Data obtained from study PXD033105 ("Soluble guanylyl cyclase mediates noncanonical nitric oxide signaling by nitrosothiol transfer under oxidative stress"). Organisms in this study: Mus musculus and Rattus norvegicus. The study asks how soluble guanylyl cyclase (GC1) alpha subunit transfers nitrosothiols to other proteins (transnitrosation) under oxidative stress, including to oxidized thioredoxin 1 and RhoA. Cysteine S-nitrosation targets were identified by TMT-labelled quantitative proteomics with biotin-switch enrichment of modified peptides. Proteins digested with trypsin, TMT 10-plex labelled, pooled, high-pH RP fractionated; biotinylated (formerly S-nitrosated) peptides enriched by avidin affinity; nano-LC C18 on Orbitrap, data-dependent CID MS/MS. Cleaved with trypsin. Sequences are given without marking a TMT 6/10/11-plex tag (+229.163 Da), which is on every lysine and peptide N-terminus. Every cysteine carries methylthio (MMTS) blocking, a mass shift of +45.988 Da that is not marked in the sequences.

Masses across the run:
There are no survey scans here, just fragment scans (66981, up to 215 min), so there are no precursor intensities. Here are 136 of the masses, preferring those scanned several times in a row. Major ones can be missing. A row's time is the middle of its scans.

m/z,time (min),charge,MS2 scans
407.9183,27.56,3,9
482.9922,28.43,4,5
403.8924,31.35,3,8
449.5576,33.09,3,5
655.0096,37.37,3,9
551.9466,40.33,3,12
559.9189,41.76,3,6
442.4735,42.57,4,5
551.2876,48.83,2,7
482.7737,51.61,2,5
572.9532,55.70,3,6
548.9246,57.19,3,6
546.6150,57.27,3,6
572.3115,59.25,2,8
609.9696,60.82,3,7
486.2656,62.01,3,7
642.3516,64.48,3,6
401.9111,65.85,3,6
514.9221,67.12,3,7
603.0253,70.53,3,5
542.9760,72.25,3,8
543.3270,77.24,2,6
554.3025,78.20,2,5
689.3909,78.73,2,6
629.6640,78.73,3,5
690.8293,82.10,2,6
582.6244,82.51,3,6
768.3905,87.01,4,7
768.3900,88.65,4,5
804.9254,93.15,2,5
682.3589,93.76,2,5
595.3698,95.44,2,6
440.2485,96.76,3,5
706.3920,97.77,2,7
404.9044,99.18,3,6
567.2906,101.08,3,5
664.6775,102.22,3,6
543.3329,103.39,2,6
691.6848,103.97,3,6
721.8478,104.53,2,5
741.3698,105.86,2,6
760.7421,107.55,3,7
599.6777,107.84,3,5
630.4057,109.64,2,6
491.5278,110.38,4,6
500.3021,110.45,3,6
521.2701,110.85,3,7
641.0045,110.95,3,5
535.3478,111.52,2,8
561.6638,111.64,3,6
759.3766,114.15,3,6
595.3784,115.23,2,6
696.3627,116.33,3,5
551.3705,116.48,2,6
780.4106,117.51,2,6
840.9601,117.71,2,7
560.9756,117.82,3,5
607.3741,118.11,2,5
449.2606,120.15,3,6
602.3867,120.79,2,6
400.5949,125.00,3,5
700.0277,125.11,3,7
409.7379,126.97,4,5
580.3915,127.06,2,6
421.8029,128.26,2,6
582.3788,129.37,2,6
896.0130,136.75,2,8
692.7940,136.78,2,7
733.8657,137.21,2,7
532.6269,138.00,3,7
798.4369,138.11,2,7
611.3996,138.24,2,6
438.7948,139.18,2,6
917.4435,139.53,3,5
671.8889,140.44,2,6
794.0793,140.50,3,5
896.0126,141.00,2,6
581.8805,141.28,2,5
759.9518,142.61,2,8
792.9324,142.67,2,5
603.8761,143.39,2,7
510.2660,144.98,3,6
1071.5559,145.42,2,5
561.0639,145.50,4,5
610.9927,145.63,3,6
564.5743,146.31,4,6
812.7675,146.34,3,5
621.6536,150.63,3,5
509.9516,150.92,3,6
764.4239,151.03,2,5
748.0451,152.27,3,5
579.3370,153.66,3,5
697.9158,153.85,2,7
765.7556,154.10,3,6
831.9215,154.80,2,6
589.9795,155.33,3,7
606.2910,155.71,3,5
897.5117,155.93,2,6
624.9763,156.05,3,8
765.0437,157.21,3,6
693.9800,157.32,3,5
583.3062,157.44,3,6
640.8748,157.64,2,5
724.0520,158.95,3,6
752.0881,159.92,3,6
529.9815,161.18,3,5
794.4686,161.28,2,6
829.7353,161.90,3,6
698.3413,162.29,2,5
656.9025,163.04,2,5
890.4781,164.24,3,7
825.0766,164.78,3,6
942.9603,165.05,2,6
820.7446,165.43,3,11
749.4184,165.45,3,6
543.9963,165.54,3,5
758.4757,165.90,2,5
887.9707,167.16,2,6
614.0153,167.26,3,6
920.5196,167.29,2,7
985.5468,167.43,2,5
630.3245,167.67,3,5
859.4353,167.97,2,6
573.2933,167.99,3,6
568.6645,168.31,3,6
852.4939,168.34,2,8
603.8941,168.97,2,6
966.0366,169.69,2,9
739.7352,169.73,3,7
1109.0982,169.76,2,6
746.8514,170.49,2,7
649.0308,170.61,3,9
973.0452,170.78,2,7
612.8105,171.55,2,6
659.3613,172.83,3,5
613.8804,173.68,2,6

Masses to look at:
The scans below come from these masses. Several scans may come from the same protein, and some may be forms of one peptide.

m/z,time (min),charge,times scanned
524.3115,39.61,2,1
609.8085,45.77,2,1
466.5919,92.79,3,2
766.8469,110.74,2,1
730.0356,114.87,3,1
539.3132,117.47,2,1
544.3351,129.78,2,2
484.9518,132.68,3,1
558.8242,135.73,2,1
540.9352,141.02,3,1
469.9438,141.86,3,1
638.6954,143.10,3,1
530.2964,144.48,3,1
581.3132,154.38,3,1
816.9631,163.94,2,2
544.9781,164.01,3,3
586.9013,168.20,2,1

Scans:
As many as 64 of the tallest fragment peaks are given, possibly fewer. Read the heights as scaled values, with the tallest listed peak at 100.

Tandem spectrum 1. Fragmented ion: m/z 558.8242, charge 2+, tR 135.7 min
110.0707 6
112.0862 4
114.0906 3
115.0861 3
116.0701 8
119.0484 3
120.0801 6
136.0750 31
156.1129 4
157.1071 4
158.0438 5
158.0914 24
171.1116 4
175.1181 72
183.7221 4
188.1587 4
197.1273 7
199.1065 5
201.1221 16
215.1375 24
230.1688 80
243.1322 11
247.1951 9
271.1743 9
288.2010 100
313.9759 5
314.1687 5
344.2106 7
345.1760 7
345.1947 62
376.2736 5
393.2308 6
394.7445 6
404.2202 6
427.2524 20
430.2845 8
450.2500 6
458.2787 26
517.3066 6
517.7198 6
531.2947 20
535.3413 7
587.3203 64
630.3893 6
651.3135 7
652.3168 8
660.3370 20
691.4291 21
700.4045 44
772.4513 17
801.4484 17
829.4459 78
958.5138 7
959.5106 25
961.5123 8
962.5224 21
What each peak is: 175.1181 (y1) | 288.2010 (y2) | 772.4513 (y6) | 345.1947 (b1) | 458.2787 (b2) | 587.3203 (b3) | 829.4459 (b5) | 157.1071 (y1-H2O) | 158.0914 (y1-NH3) | 271.1743 (y2-NH3) | 430.2845 (a2) | 801.4484 (a5) | 215.1375 (IE-CO internal) | 243.1322 (IE internal) | 112.0862 (Imm-R-NH3) | 230.1688 (intact tag)
Match: DIEEIIR - 0.35

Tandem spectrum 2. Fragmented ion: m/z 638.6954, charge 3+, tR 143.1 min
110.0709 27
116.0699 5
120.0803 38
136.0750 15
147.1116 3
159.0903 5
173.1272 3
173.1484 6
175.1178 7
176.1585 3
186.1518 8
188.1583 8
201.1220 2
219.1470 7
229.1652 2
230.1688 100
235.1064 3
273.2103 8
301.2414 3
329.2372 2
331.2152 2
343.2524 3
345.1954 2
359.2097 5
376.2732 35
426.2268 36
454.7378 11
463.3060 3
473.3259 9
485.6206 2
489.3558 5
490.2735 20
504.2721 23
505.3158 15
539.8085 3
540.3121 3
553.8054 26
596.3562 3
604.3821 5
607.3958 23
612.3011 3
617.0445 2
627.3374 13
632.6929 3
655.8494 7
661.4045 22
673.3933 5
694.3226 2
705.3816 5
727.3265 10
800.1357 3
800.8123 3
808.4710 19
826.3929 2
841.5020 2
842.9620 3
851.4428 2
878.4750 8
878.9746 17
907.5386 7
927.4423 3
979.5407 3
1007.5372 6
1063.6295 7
What each peak is: 376.2732 (y1) | 505.3158 (y2) | 604.3821 (y3) | 661.4045 (y4) | 808.4710 (y5) | 907.5386 (y6) | 1063.6295 (y8) | 851.4428 (b3) | 426.2268 (b3++) | 454.7378 (b4++) | 1007.5372 (b5) | 504.2721 (b5++) | 553.8054 (b6++) | 627.3374 (b7++) | 655.8494 (b8++) | 705.3816 (b9++) | 979.5407 (a5) | 632.6929 (precursor-H2O+++) | 120.0803 (Imm-F) | 230.1688 (intact tag)
Match: CKDGVVFGVEK - 0.99

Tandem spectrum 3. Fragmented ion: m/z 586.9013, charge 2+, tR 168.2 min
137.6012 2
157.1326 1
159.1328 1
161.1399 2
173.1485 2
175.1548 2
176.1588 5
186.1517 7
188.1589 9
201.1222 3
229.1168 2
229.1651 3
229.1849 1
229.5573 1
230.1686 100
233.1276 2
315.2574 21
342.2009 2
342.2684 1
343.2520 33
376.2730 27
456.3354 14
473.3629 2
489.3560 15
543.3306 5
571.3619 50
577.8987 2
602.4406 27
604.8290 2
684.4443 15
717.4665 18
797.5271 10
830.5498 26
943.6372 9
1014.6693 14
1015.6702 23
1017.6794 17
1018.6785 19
What each peak is: nothing assigned
Match: unknown

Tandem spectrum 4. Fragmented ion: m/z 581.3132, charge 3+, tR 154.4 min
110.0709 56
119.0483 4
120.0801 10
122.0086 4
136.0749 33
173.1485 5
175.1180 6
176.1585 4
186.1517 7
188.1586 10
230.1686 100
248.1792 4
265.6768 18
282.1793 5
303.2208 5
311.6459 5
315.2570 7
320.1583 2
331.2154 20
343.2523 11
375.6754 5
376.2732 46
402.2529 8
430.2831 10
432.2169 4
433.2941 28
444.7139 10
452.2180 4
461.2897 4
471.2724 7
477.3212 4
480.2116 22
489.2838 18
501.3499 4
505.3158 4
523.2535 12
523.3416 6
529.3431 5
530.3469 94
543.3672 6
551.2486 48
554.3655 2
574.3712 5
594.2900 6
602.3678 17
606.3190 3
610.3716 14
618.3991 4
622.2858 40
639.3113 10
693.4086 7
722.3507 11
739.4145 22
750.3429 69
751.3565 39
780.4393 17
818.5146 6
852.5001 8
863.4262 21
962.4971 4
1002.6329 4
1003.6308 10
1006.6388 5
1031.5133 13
What each peak is: 376.2732 (y1) | 433.2941 (y2) | 530.3469 (y3) | 265.6768 (y3++) | 693.4086 (y4) | 780.4393 (y5) | 331.2154 (b1) | 480.2116 (b2) | 551.2486 (b3) | 622.2858 (b4) | 750.3429 (b5) | 863.4262 (b6) | 962.4971 (b7) | 1031.5133 (b8-H2O) | 303.2208 (a1) | 452.2180 (a2) | 523.2535 (a3) | 594.2900 (a4) | 722.3507 (a5) | 136.0749 (Imm-Y) | 230.1686 (intact tag)
Match: TCAAQLVSYPGK - 0.99

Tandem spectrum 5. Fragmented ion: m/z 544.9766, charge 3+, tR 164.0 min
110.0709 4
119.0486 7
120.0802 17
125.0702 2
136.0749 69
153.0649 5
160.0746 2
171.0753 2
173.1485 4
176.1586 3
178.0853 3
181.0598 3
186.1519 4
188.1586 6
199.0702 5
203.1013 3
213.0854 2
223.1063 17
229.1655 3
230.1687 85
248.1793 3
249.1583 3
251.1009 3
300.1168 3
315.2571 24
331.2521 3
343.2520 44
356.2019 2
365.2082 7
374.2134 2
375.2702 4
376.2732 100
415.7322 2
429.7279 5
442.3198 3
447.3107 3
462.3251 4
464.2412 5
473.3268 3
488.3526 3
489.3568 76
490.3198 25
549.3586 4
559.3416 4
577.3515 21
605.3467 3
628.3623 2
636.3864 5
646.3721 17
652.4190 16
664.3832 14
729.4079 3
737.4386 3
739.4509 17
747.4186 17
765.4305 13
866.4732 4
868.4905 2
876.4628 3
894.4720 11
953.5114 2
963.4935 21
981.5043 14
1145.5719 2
What each peak is: 376.2732 (y1) | 489.3568 (y2) | 652.4190 (y3) | 739.4509 (y4) | 868.4905 (y5) | 343.2520 (b1) | 490.3198 (b2) | 577.3515 (b3) | 664.3832 (b4) | 765.4305 (b5) | 894.4720 (b6) | 981.5043 (b7) | 559.3416 (b3-H2O) | 646.3721 (b4-H2O) | 747.4186 (b5-H2O) | 876.4628 (b6-H2O) | 963.4935 (b7-H2O) | 315.2571 (a1) | 462.3251 (a2) | 549.3586 (a3) | 636.3864 (a4) | 737.4386 (a5) | 866.4732 (a6) | 953.5114 (a7) | 223.1063 (SY-CO internal) | 251.1009 (SY internal) | 120.0802 (Imm-F) | 136.0749 (Imm-Y) | 230.1687 (intact tag)
Match: IFSSTESYLK - 0.99

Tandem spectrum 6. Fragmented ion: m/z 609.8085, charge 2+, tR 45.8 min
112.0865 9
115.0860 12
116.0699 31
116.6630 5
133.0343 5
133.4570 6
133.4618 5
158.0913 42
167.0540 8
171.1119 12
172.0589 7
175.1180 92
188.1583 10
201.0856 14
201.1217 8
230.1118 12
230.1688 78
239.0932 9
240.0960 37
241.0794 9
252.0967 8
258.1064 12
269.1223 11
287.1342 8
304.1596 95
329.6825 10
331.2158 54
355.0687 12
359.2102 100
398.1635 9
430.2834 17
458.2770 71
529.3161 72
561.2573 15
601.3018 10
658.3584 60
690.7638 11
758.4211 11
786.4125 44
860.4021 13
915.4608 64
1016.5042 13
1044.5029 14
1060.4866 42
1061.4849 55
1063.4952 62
What each peak is: 175.1180 (y1) | 304.1596 (y2) | 561.2573 (y4) | 860.4021 (y7) | 359.2102 (b1) | 458.2770 (b2) | 529.3161 (b3) | 658.3584 (b4) | 786.4125 (b5) | 915.4608 (b6) | 1044.5029 (b7) | 158.0913 (y1-NH3) | 287.1342 (y2-NH3) | 331.2158 (a1) | 430.2834 (a2) | 758.4211 (a5) | 1016.5042 (a7) | 601.3018 (precursor-NH3++) | 171.1119 (VA internal) | 201.0856 (AE internal) | 230.1118 (EQ-CO internal) | 240.0960 (EQ-H2O internal) | 258.1064 (EQ internal) | 112.0865 (Imm-R-NH3) | 230.1688 (intact tag)
Match: EVAEQEER - 0.99

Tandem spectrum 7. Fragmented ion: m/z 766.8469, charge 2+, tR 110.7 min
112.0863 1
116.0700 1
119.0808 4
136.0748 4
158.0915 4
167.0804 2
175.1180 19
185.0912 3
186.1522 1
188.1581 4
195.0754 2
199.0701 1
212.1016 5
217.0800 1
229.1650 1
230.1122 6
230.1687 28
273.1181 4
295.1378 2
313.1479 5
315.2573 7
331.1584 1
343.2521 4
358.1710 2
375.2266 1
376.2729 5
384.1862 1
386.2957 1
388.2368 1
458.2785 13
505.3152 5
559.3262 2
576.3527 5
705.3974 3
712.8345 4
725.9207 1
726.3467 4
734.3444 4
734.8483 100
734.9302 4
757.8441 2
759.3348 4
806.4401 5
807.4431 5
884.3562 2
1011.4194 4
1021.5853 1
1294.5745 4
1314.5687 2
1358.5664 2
What each peak is: 175.1180 (y1) | 343.2521 (b1) | 458.2785 (b2) | 559.3262 (b3) | 1358.5664 (b10) | 158.0915 (y1-NH3) | 273.1181 (y2-NH3) | 1011.4194 (y9-CH4SO) | 1294.5745 (b10-CH4SO) | 315.2573 (a1) | 734.8483 (precursor-CH4SO++) | 757.8441 (precursor-H2O++) | 112.0863 (Imm-R-NH3) | 230.1687 (intact tag)
Match: LDTM[Oxidation]STTCVDR - 0.55

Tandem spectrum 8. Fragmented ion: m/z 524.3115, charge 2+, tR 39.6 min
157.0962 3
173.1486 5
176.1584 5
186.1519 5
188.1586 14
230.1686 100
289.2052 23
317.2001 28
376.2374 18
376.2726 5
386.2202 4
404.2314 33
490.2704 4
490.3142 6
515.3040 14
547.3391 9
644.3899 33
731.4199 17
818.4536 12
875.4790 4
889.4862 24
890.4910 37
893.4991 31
What each peak is: 376.2726 (y1) | 490.3142 (y3) | 644.3899 (y5) | 731.4199 (y6) | 317.2001 (b1) | 404.2314 (b2) | 386.2202 (b2-H2O) | 289.2052 (a1) | 376.2374 (a2) | 515.3040 (precursor-H2O++) | 230.1686 (intact tag)
Match: SSGPGGK - 0.55

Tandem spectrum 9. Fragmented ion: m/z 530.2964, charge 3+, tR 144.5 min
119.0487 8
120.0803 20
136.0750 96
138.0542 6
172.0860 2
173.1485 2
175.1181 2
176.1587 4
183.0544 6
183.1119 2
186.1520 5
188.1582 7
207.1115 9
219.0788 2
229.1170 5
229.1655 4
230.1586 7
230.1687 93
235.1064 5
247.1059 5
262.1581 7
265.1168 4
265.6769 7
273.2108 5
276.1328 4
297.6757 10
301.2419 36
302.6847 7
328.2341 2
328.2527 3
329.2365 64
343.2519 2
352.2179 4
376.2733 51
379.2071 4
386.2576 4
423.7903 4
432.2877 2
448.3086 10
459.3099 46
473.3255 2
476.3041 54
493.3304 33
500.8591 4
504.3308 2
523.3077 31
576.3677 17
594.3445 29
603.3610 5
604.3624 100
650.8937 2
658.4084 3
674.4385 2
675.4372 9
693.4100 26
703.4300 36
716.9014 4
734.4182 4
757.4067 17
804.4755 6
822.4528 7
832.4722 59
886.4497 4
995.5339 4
What each peak is: 376.2733 (y1) | 523.3077 (y2) | 262.1581 (y2++) | 594.3445 (y3) | 297.6757 (y3++) | 757.4067 (y4) | 379.2071 (y4++) | 886.4497 (y5) | 329.2365 (b1) | 476.3041 (b2) | 604.3624 (b3) | 703.4300 (b4) | 832.4722 (b5) | 995.5339 (b6) | 459.3099 (y2-CH4SO) | 230.1586 (y2-CH4SO++) | 265.6769 (y3-CH4SO++) | 693.4100 (y4-CH4SO) | 822.4528 (y5-CH4SO) | 301.2419 (a1) | 448.3086 (a2) | 576.3677 (a3) | 675.4372 (a4) | 804.4755 (a5) | 207.1115 (YA-CO internal) | 219.0788 (AM[Oxidation] internal) | 229.1170 (VE internal) | 235.1064 (YA internal) | 276.1328 (FQ internal) | 120.0803 (Imm-F) | 136.0750 (Imm-Y) | 230.1687 (intact tag)
Match: VFQVEYAM[Oxidation]K - 0.99

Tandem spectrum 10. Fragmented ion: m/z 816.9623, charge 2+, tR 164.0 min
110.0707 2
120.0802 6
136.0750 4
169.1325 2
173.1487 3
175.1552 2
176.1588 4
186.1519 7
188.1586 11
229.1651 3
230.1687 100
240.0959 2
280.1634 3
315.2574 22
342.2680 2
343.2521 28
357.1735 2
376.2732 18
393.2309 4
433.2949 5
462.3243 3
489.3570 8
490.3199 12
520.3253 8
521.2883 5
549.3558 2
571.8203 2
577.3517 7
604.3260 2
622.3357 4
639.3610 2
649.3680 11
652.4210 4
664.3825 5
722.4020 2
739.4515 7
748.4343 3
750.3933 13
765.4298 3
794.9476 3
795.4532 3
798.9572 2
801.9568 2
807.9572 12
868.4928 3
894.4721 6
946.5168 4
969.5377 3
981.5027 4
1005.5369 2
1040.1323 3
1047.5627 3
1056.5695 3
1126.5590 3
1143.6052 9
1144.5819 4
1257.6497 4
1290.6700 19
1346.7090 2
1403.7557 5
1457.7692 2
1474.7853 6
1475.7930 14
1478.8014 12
Same neutral mass as scan 5, at another charge and at about the same time. Recurring here: scan 5's b5, b6, b7, y1, y2, y3, y4 and y5.
What each peak is: 376.2732 (y1) | 489.3570 (y2) | 652.4210 (y3) | 739.4515 (y4) | 868.4928 (y5) | 969.5377 (y6) | 1056.5695 (y7) | 1143.6052 (y8) | 1290.6700 (y9) | 343.2521 (b1) | 490.3199 (b2) | 577.3517 (b3) | 664.3825 (b4) | 765.4298 (b5) | 894.4721 (b6) | 981.5027 (b7) | 1257.6497 (b9) | 1126.5590 (b8-H2O) | 315.2574 (a1) | 462.3243 (a2) | 549.3558 (a3) | 807.9572 (precursor-H2O++) | 120.0802 (Imm-F) | 136.0750 (Imm-Y) | 230.1687 (intact tag)
Match: IFSSTESYLK - 0.99

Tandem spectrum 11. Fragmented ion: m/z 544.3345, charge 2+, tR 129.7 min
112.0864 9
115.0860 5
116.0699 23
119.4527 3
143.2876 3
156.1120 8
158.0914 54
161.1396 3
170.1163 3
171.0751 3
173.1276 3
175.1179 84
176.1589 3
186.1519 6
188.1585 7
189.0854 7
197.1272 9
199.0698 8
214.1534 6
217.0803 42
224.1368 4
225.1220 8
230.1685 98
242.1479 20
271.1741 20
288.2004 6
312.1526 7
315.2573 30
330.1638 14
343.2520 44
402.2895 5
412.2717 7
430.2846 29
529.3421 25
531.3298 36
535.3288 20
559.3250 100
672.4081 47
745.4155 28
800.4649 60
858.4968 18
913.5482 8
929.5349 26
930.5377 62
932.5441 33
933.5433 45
What each peak is: 175.1179 (y1) | 288.2004 (y2) | 529.3421 (y4) | 745.4155 (y6) | 343.2520 (b1) | 430.2846 (b2) | 559.3250 (b3) | 672.4081 (b4) | 800.4649 (b5) | 913.5482 (b6) | 158.0914 (y1-NH3) | 271.1741 (y2-NH3) | 412.2717 (b2-H2O) | 315.2573 (a1) | 402.2895 (a2) | 531.3298 (a3) | 535.3288 (precursor-H2O++) | 189.0854 (SE-CO internal) | 199.0698 (SE-H2O internal) | 214.1534 (LQ-CO internal) | 217.0803 (SE internal) | 242.1479 (LQ internal) | 312.1526 (SEL-H2O internal) | 330.1638 (SEL internal) | 112.0864 (Imm-R-NH3) | 230.1685 (intact tag)
Match: LSELQLR - 0.99

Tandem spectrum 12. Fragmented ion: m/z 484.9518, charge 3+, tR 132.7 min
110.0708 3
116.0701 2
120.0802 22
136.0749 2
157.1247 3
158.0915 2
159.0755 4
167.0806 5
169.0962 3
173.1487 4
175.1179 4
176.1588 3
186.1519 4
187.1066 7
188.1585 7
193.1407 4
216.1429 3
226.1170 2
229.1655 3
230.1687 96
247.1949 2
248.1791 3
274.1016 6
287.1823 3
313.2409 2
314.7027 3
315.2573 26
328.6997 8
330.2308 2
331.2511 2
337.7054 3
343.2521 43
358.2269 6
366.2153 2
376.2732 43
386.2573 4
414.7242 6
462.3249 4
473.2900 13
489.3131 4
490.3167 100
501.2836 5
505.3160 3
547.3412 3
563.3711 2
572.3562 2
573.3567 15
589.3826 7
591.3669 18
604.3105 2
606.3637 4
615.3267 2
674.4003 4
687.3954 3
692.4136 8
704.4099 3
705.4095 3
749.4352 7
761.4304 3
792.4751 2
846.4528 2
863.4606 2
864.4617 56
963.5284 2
What each peak is: 376.2732 (y1) | 589.3826 (y3) | 704.4099 (y4) | 761.4304 (y5) | 343.2521 (b1) | 490.3167 (b2) | 591.3669 (b3) | 692.4136 (b4) | 749.4352 (b5) | 864.4617 (b6) | 963.5284 (b7) | 473.2900 (y2-NH3) | 572.3562 (y3-NH3) | 573.3567 (b3-H2O) | 674.4003 (b4-H2O) | 846.4528 (b6-H2O) | 315.2573 (a1) | 462.3249 (a2) | 563.3711 (a3) | 159.0755 (TG internal) | 274.1016 (TGD internal) | 120.0802 (Imm-F) | 230.1687 (intact tag)
Match: IFTTGDVNK - 0.99

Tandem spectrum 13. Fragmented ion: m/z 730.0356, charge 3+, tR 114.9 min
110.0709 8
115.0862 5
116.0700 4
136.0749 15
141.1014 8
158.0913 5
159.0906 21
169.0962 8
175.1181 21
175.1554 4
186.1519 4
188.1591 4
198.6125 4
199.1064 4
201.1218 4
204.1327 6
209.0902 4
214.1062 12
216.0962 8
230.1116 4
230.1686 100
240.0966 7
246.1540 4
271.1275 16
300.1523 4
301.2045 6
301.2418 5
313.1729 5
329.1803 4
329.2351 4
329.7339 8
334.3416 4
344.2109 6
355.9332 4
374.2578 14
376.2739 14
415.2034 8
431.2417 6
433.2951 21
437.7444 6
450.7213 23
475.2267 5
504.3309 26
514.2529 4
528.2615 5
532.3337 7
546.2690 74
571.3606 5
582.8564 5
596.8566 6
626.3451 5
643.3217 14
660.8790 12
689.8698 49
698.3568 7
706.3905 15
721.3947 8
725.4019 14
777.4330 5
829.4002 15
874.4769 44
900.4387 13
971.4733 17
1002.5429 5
What each peak is: 376.2739 (y1) | 433.2951 (y2) | 504.3309 (y3) | 706.3905 (y5) | 777.4330 (y6) | 874.4769 (y7) | 437.7444 (y7++) | 1002.5429 (y8) | 344.2109 (b1) | 431.2417 (b2) | 546.2690 (b3) | 643.3217 (b4) | 829.4002 (b5) | 900.4387 (b6) | 971.4733 (b7) | 528.2615 (b3-H2O) | 230.1116 (AAS internal) | 159.0906 (Imm-W) | 230.1686 (intact tag)
Match: NSDPWAASQQPASDAGK - 0.99

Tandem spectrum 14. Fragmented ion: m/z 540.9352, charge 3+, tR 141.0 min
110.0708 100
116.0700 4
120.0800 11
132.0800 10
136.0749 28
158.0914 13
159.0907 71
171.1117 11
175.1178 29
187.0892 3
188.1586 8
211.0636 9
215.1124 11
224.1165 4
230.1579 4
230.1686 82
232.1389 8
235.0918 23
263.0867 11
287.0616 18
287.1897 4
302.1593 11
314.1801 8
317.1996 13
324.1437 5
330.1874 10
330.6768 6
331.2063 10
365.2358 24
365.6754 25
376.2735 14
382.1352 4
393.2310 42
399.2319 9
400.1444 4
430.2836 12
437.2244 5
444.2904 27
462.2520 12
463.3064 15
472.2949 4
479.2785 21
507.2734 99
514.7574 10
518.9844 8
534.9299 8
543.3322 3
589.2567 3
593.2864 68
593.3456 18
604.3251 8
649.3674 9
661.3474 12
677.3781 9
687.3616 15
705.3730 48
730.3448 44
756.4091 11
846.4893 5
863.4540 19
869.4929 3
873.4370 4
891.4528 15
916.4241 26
What each peak is: 175.1178 (y1) | 232.1389 (y2) | 331.2063 (y3) | 444.2904 (y4) | 593.2864 (y5) | 730.3448 (y6) | 365.6754 (y6++) | 916.4241 (y7) | 393.2310 (b1) | 507.2734 (b2) | 604.3251 (b3) | 705.3730 (b4) | 891.4528 (b5) | 514.7574 (b6++) | 589.2567 (b7++) | 158.0914 (y1-NH3) | 215.1124 (y2-NH3) | 314.1801 (y3-NH3) | 687.3616 (b4-H2O) | 873.4370 (b5-H2O) | 365.2358 (a1) | 479.2785 (a2) | 677.3781 (a4) | 863.4540 (a5) | 534.9299 (precursor-H2O+++) | 235.0918 (CI-CO internal) | 263.0867 (CI internal) | 287.0616 (HC internal) | 324.1437 (WH internal) | 400.1444 (HCI internal) | 110.0708 (Imm-H) | 136.0749 (Imm-Y) | 159.0907 (Imm-W) | 230.1686 (intact tag)
Match: YNPTWHCIVGR - 0.99
Likely co-fragmented peptide: SIYYITGESK (3+), giving 376.2735 (y1) | 430.2836 (b2) | 463.3064 (y2) | 593.3456 (b3) | 649.3674 (y4) | 756.4091 (b4) | 869.4929 (b5)

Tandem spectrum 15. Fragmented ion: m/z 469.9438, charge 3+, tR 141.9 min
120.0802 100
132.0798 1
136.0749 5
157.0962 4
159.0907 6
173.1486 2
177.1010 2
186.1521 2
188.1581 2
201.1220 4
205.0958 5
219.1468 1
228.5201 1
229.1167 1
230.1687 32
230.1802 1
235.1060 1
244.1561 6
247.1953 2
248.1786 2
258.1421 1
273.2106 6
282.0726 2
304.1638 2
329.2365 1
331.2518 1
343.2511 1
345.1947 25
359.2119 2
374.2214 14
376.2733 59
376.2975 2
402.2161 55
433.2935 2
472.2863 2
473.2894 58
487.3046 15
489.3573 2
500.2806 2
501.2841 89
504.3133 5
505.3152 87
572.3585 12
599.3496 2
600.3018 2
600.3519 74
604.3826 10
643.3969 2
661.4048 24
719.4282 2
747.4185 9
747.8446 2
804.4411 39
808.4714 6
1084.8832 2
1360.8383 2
Relative to scan 2, this peptide measures about 506.25 Da lighter. Shared peaks include that scan's y1, y2, y3, y4 and y5. Shifted by that mass: that scan's b3 to 345.1947 (b1 here), b5 to 501.2841 (b3 here).
What each peak is: 376.2733 (y1) | 505.3152 (y2) | 604.3826 (y3) | 661.4048 (y4) | 808.4714 (y5) | 345.1947 (b1) | 402.2161 (b2) | 501.2841 (b3) | 600.3519 (b4) | 747.4185 (b5) | 804.4411 (b6) | 487.3046 (y2-H2O) | 244.1561 (y2-H2O++) | 643.3969 (y4-H2O) | 374.2214 (a2) | 473.2894 (a3) | 572.3585 (a4) | 719.4282 (a5) | 157.0962 (GV internal) | 177.1010 (FG-CO internal) | 201.1220 (VE-CO internal) | 205.0958 (FG internal) | 229.1167 (VE internal) | 304.1638 (VFG internal) | 120.0802 (Imm-F) | 230.1687 (intact tag)
Match: DGVVFGVEK - 0.99

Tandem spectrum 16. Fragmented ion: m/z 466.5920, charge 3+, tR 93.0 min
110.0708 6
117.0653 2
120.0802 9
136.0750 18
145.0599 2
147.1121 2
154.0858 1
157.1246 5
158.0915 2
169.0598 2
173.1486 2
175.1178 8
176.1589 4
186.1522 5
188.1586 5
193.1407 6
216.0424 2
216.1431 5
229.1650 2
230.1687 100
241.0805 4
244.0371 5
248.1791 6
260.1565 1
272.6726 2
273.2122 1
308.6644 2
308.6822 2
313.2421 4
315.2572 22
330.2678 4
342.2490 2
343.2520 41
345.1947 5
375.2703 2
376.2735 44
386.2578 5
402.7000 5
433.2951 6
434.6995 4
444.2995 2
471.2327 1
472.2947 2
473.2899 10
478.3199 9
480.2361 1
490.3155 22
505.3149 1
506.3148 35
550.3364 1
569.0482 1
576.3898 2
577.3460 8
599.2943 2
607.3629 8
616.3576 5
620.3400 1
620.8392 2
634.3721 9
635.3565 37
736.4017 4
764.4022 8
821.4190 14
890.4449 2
What each peak is: 376.2735 (y1) | 490.3155 (y2) | 577.3460 (y3) | 634.3721 (y4) | 343.2520 (b1) | 506.3148 (b2) | 635.3565 (b3) | 764.4022 (b4) | 821.4190 (b5) | 473.2899 (y2-NH3) | 616.3576 (y4-H2O) | 308.6822 (y4-H2O++) | 890.4449 (b6-H2O) | 315.2572 (a1) | 478.3199 (a2) | 607.3629 (a3) | 736.4017 (a4) | 117.0653 (GS-CO internal) | 145.0599 (GS internal) | 136.0750 (Imm-Y) | 230.1687 (intact tag)
Match: LYEEGSNK - 0.99

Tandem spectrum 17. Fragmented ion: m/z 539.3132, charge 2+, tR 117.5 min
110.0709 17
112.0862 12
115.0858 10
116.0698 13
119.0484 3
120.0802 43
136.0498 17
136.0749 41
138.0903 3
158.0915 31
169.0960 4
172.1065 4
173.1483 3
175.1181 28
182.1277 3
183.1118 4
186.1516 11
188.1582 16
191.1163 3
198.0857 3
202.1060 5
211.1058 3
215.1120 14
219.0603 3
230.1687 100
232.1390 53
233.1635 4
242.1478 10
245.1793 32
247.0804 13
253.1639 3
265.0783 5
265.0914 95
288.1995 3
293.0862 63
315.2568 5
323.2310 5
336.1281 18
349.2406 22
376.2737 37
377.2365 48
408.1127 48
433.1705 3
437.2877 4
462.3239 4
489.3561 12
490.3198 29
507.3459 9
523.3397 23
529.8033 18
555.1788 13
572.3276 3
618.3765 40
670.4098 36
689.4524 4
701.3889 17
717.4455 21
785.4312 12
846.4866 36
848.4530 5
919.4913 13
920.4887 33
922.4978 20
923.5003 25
What each peak is: 175.1181 (y1) | 232.1390 (y2) | 701.3889 (y6) | 377.2365 (b1) | 490.3198 (b2) | 618.3765 (b3) | 717.4455 (b4) | 846.4866 (b5) | 158.0915 (y1-NH3) | 215.1120 (y2-NH3) | 349.2406 (a1) | 462.3239 (a2) | 689.4524 (a4) | 112.0862 (Imm-R-NH3) | 120.0802 (Imm-F) | 230.1687 (intact tag)
Match: FLQVEGR - 0.98

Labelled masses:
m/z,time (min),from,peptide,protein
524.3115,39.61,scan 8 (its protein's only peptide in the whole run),SSGPGGK (uncertain),"Uqcc4, if the peptide is right (rests on one peptide)"
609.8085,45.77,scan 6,EVAEQEER,Epn2
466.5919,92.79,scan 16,LYEEGSNK,Psma3
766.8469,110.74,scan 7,LDTM[Oxidation]STTCVDR (uncertain),"Ncbp1, if the peptide is right"
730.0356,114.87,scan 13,NSDPWAASQQPASDAGK,Epn2
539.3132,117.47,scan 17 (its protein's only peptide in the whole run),FLQVEGR,Top3b (rests on one peptide)
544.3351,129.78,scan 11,LSELQLR,Tmed9
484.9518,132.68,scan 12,IFTTGDVNK,Slc25a24
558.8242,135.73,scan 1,DIEEIIR (only a guess),"Slc25a24 (or a close relative), if the peptide is right"
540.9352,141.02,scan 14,YNPTWHCIVGR,Dynll1 (or a close relative)
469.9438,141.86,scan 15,DGVVFGVEK,Psma3
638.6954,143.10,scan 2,CKDGVVFGVEK,Psma3
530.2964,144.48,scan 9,VFQVEYAM[Oxidation]K,Psma3
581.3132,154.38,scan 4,TCAAQLVSYPGK,Ncbp1
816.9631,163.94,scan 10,IFSSTESYLK,Ncbp1
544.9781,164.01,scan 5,IFSSTESYLK,Ncbp1
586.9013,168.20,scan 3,unknown,-

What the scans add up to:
- Scans 2, 9, 15 and 16: 4 peptides of Proteasome subunit alpha type-3 (Psma3, P18422, Rattus norvegicus). These scans cover residues 21-29, 42-52 and 58-65 of its 255 residues.
- Scans 4, 5 and 10: 2 peptides of Nuclear cap-binding protein subunit 1 (Ncbp1, Q56A27, Rattus norvegicus). These scans cover residues 195-204 and 331-342 of its 790 residues. Scan 7 may belong here too.
- Scans 6 and 13: 2 peptides of Epsin-2 (Epn2, Q9Z1Z3, Rattus norvegicus). These scans cover residues 232-239 and 356-372 of its 583 residues.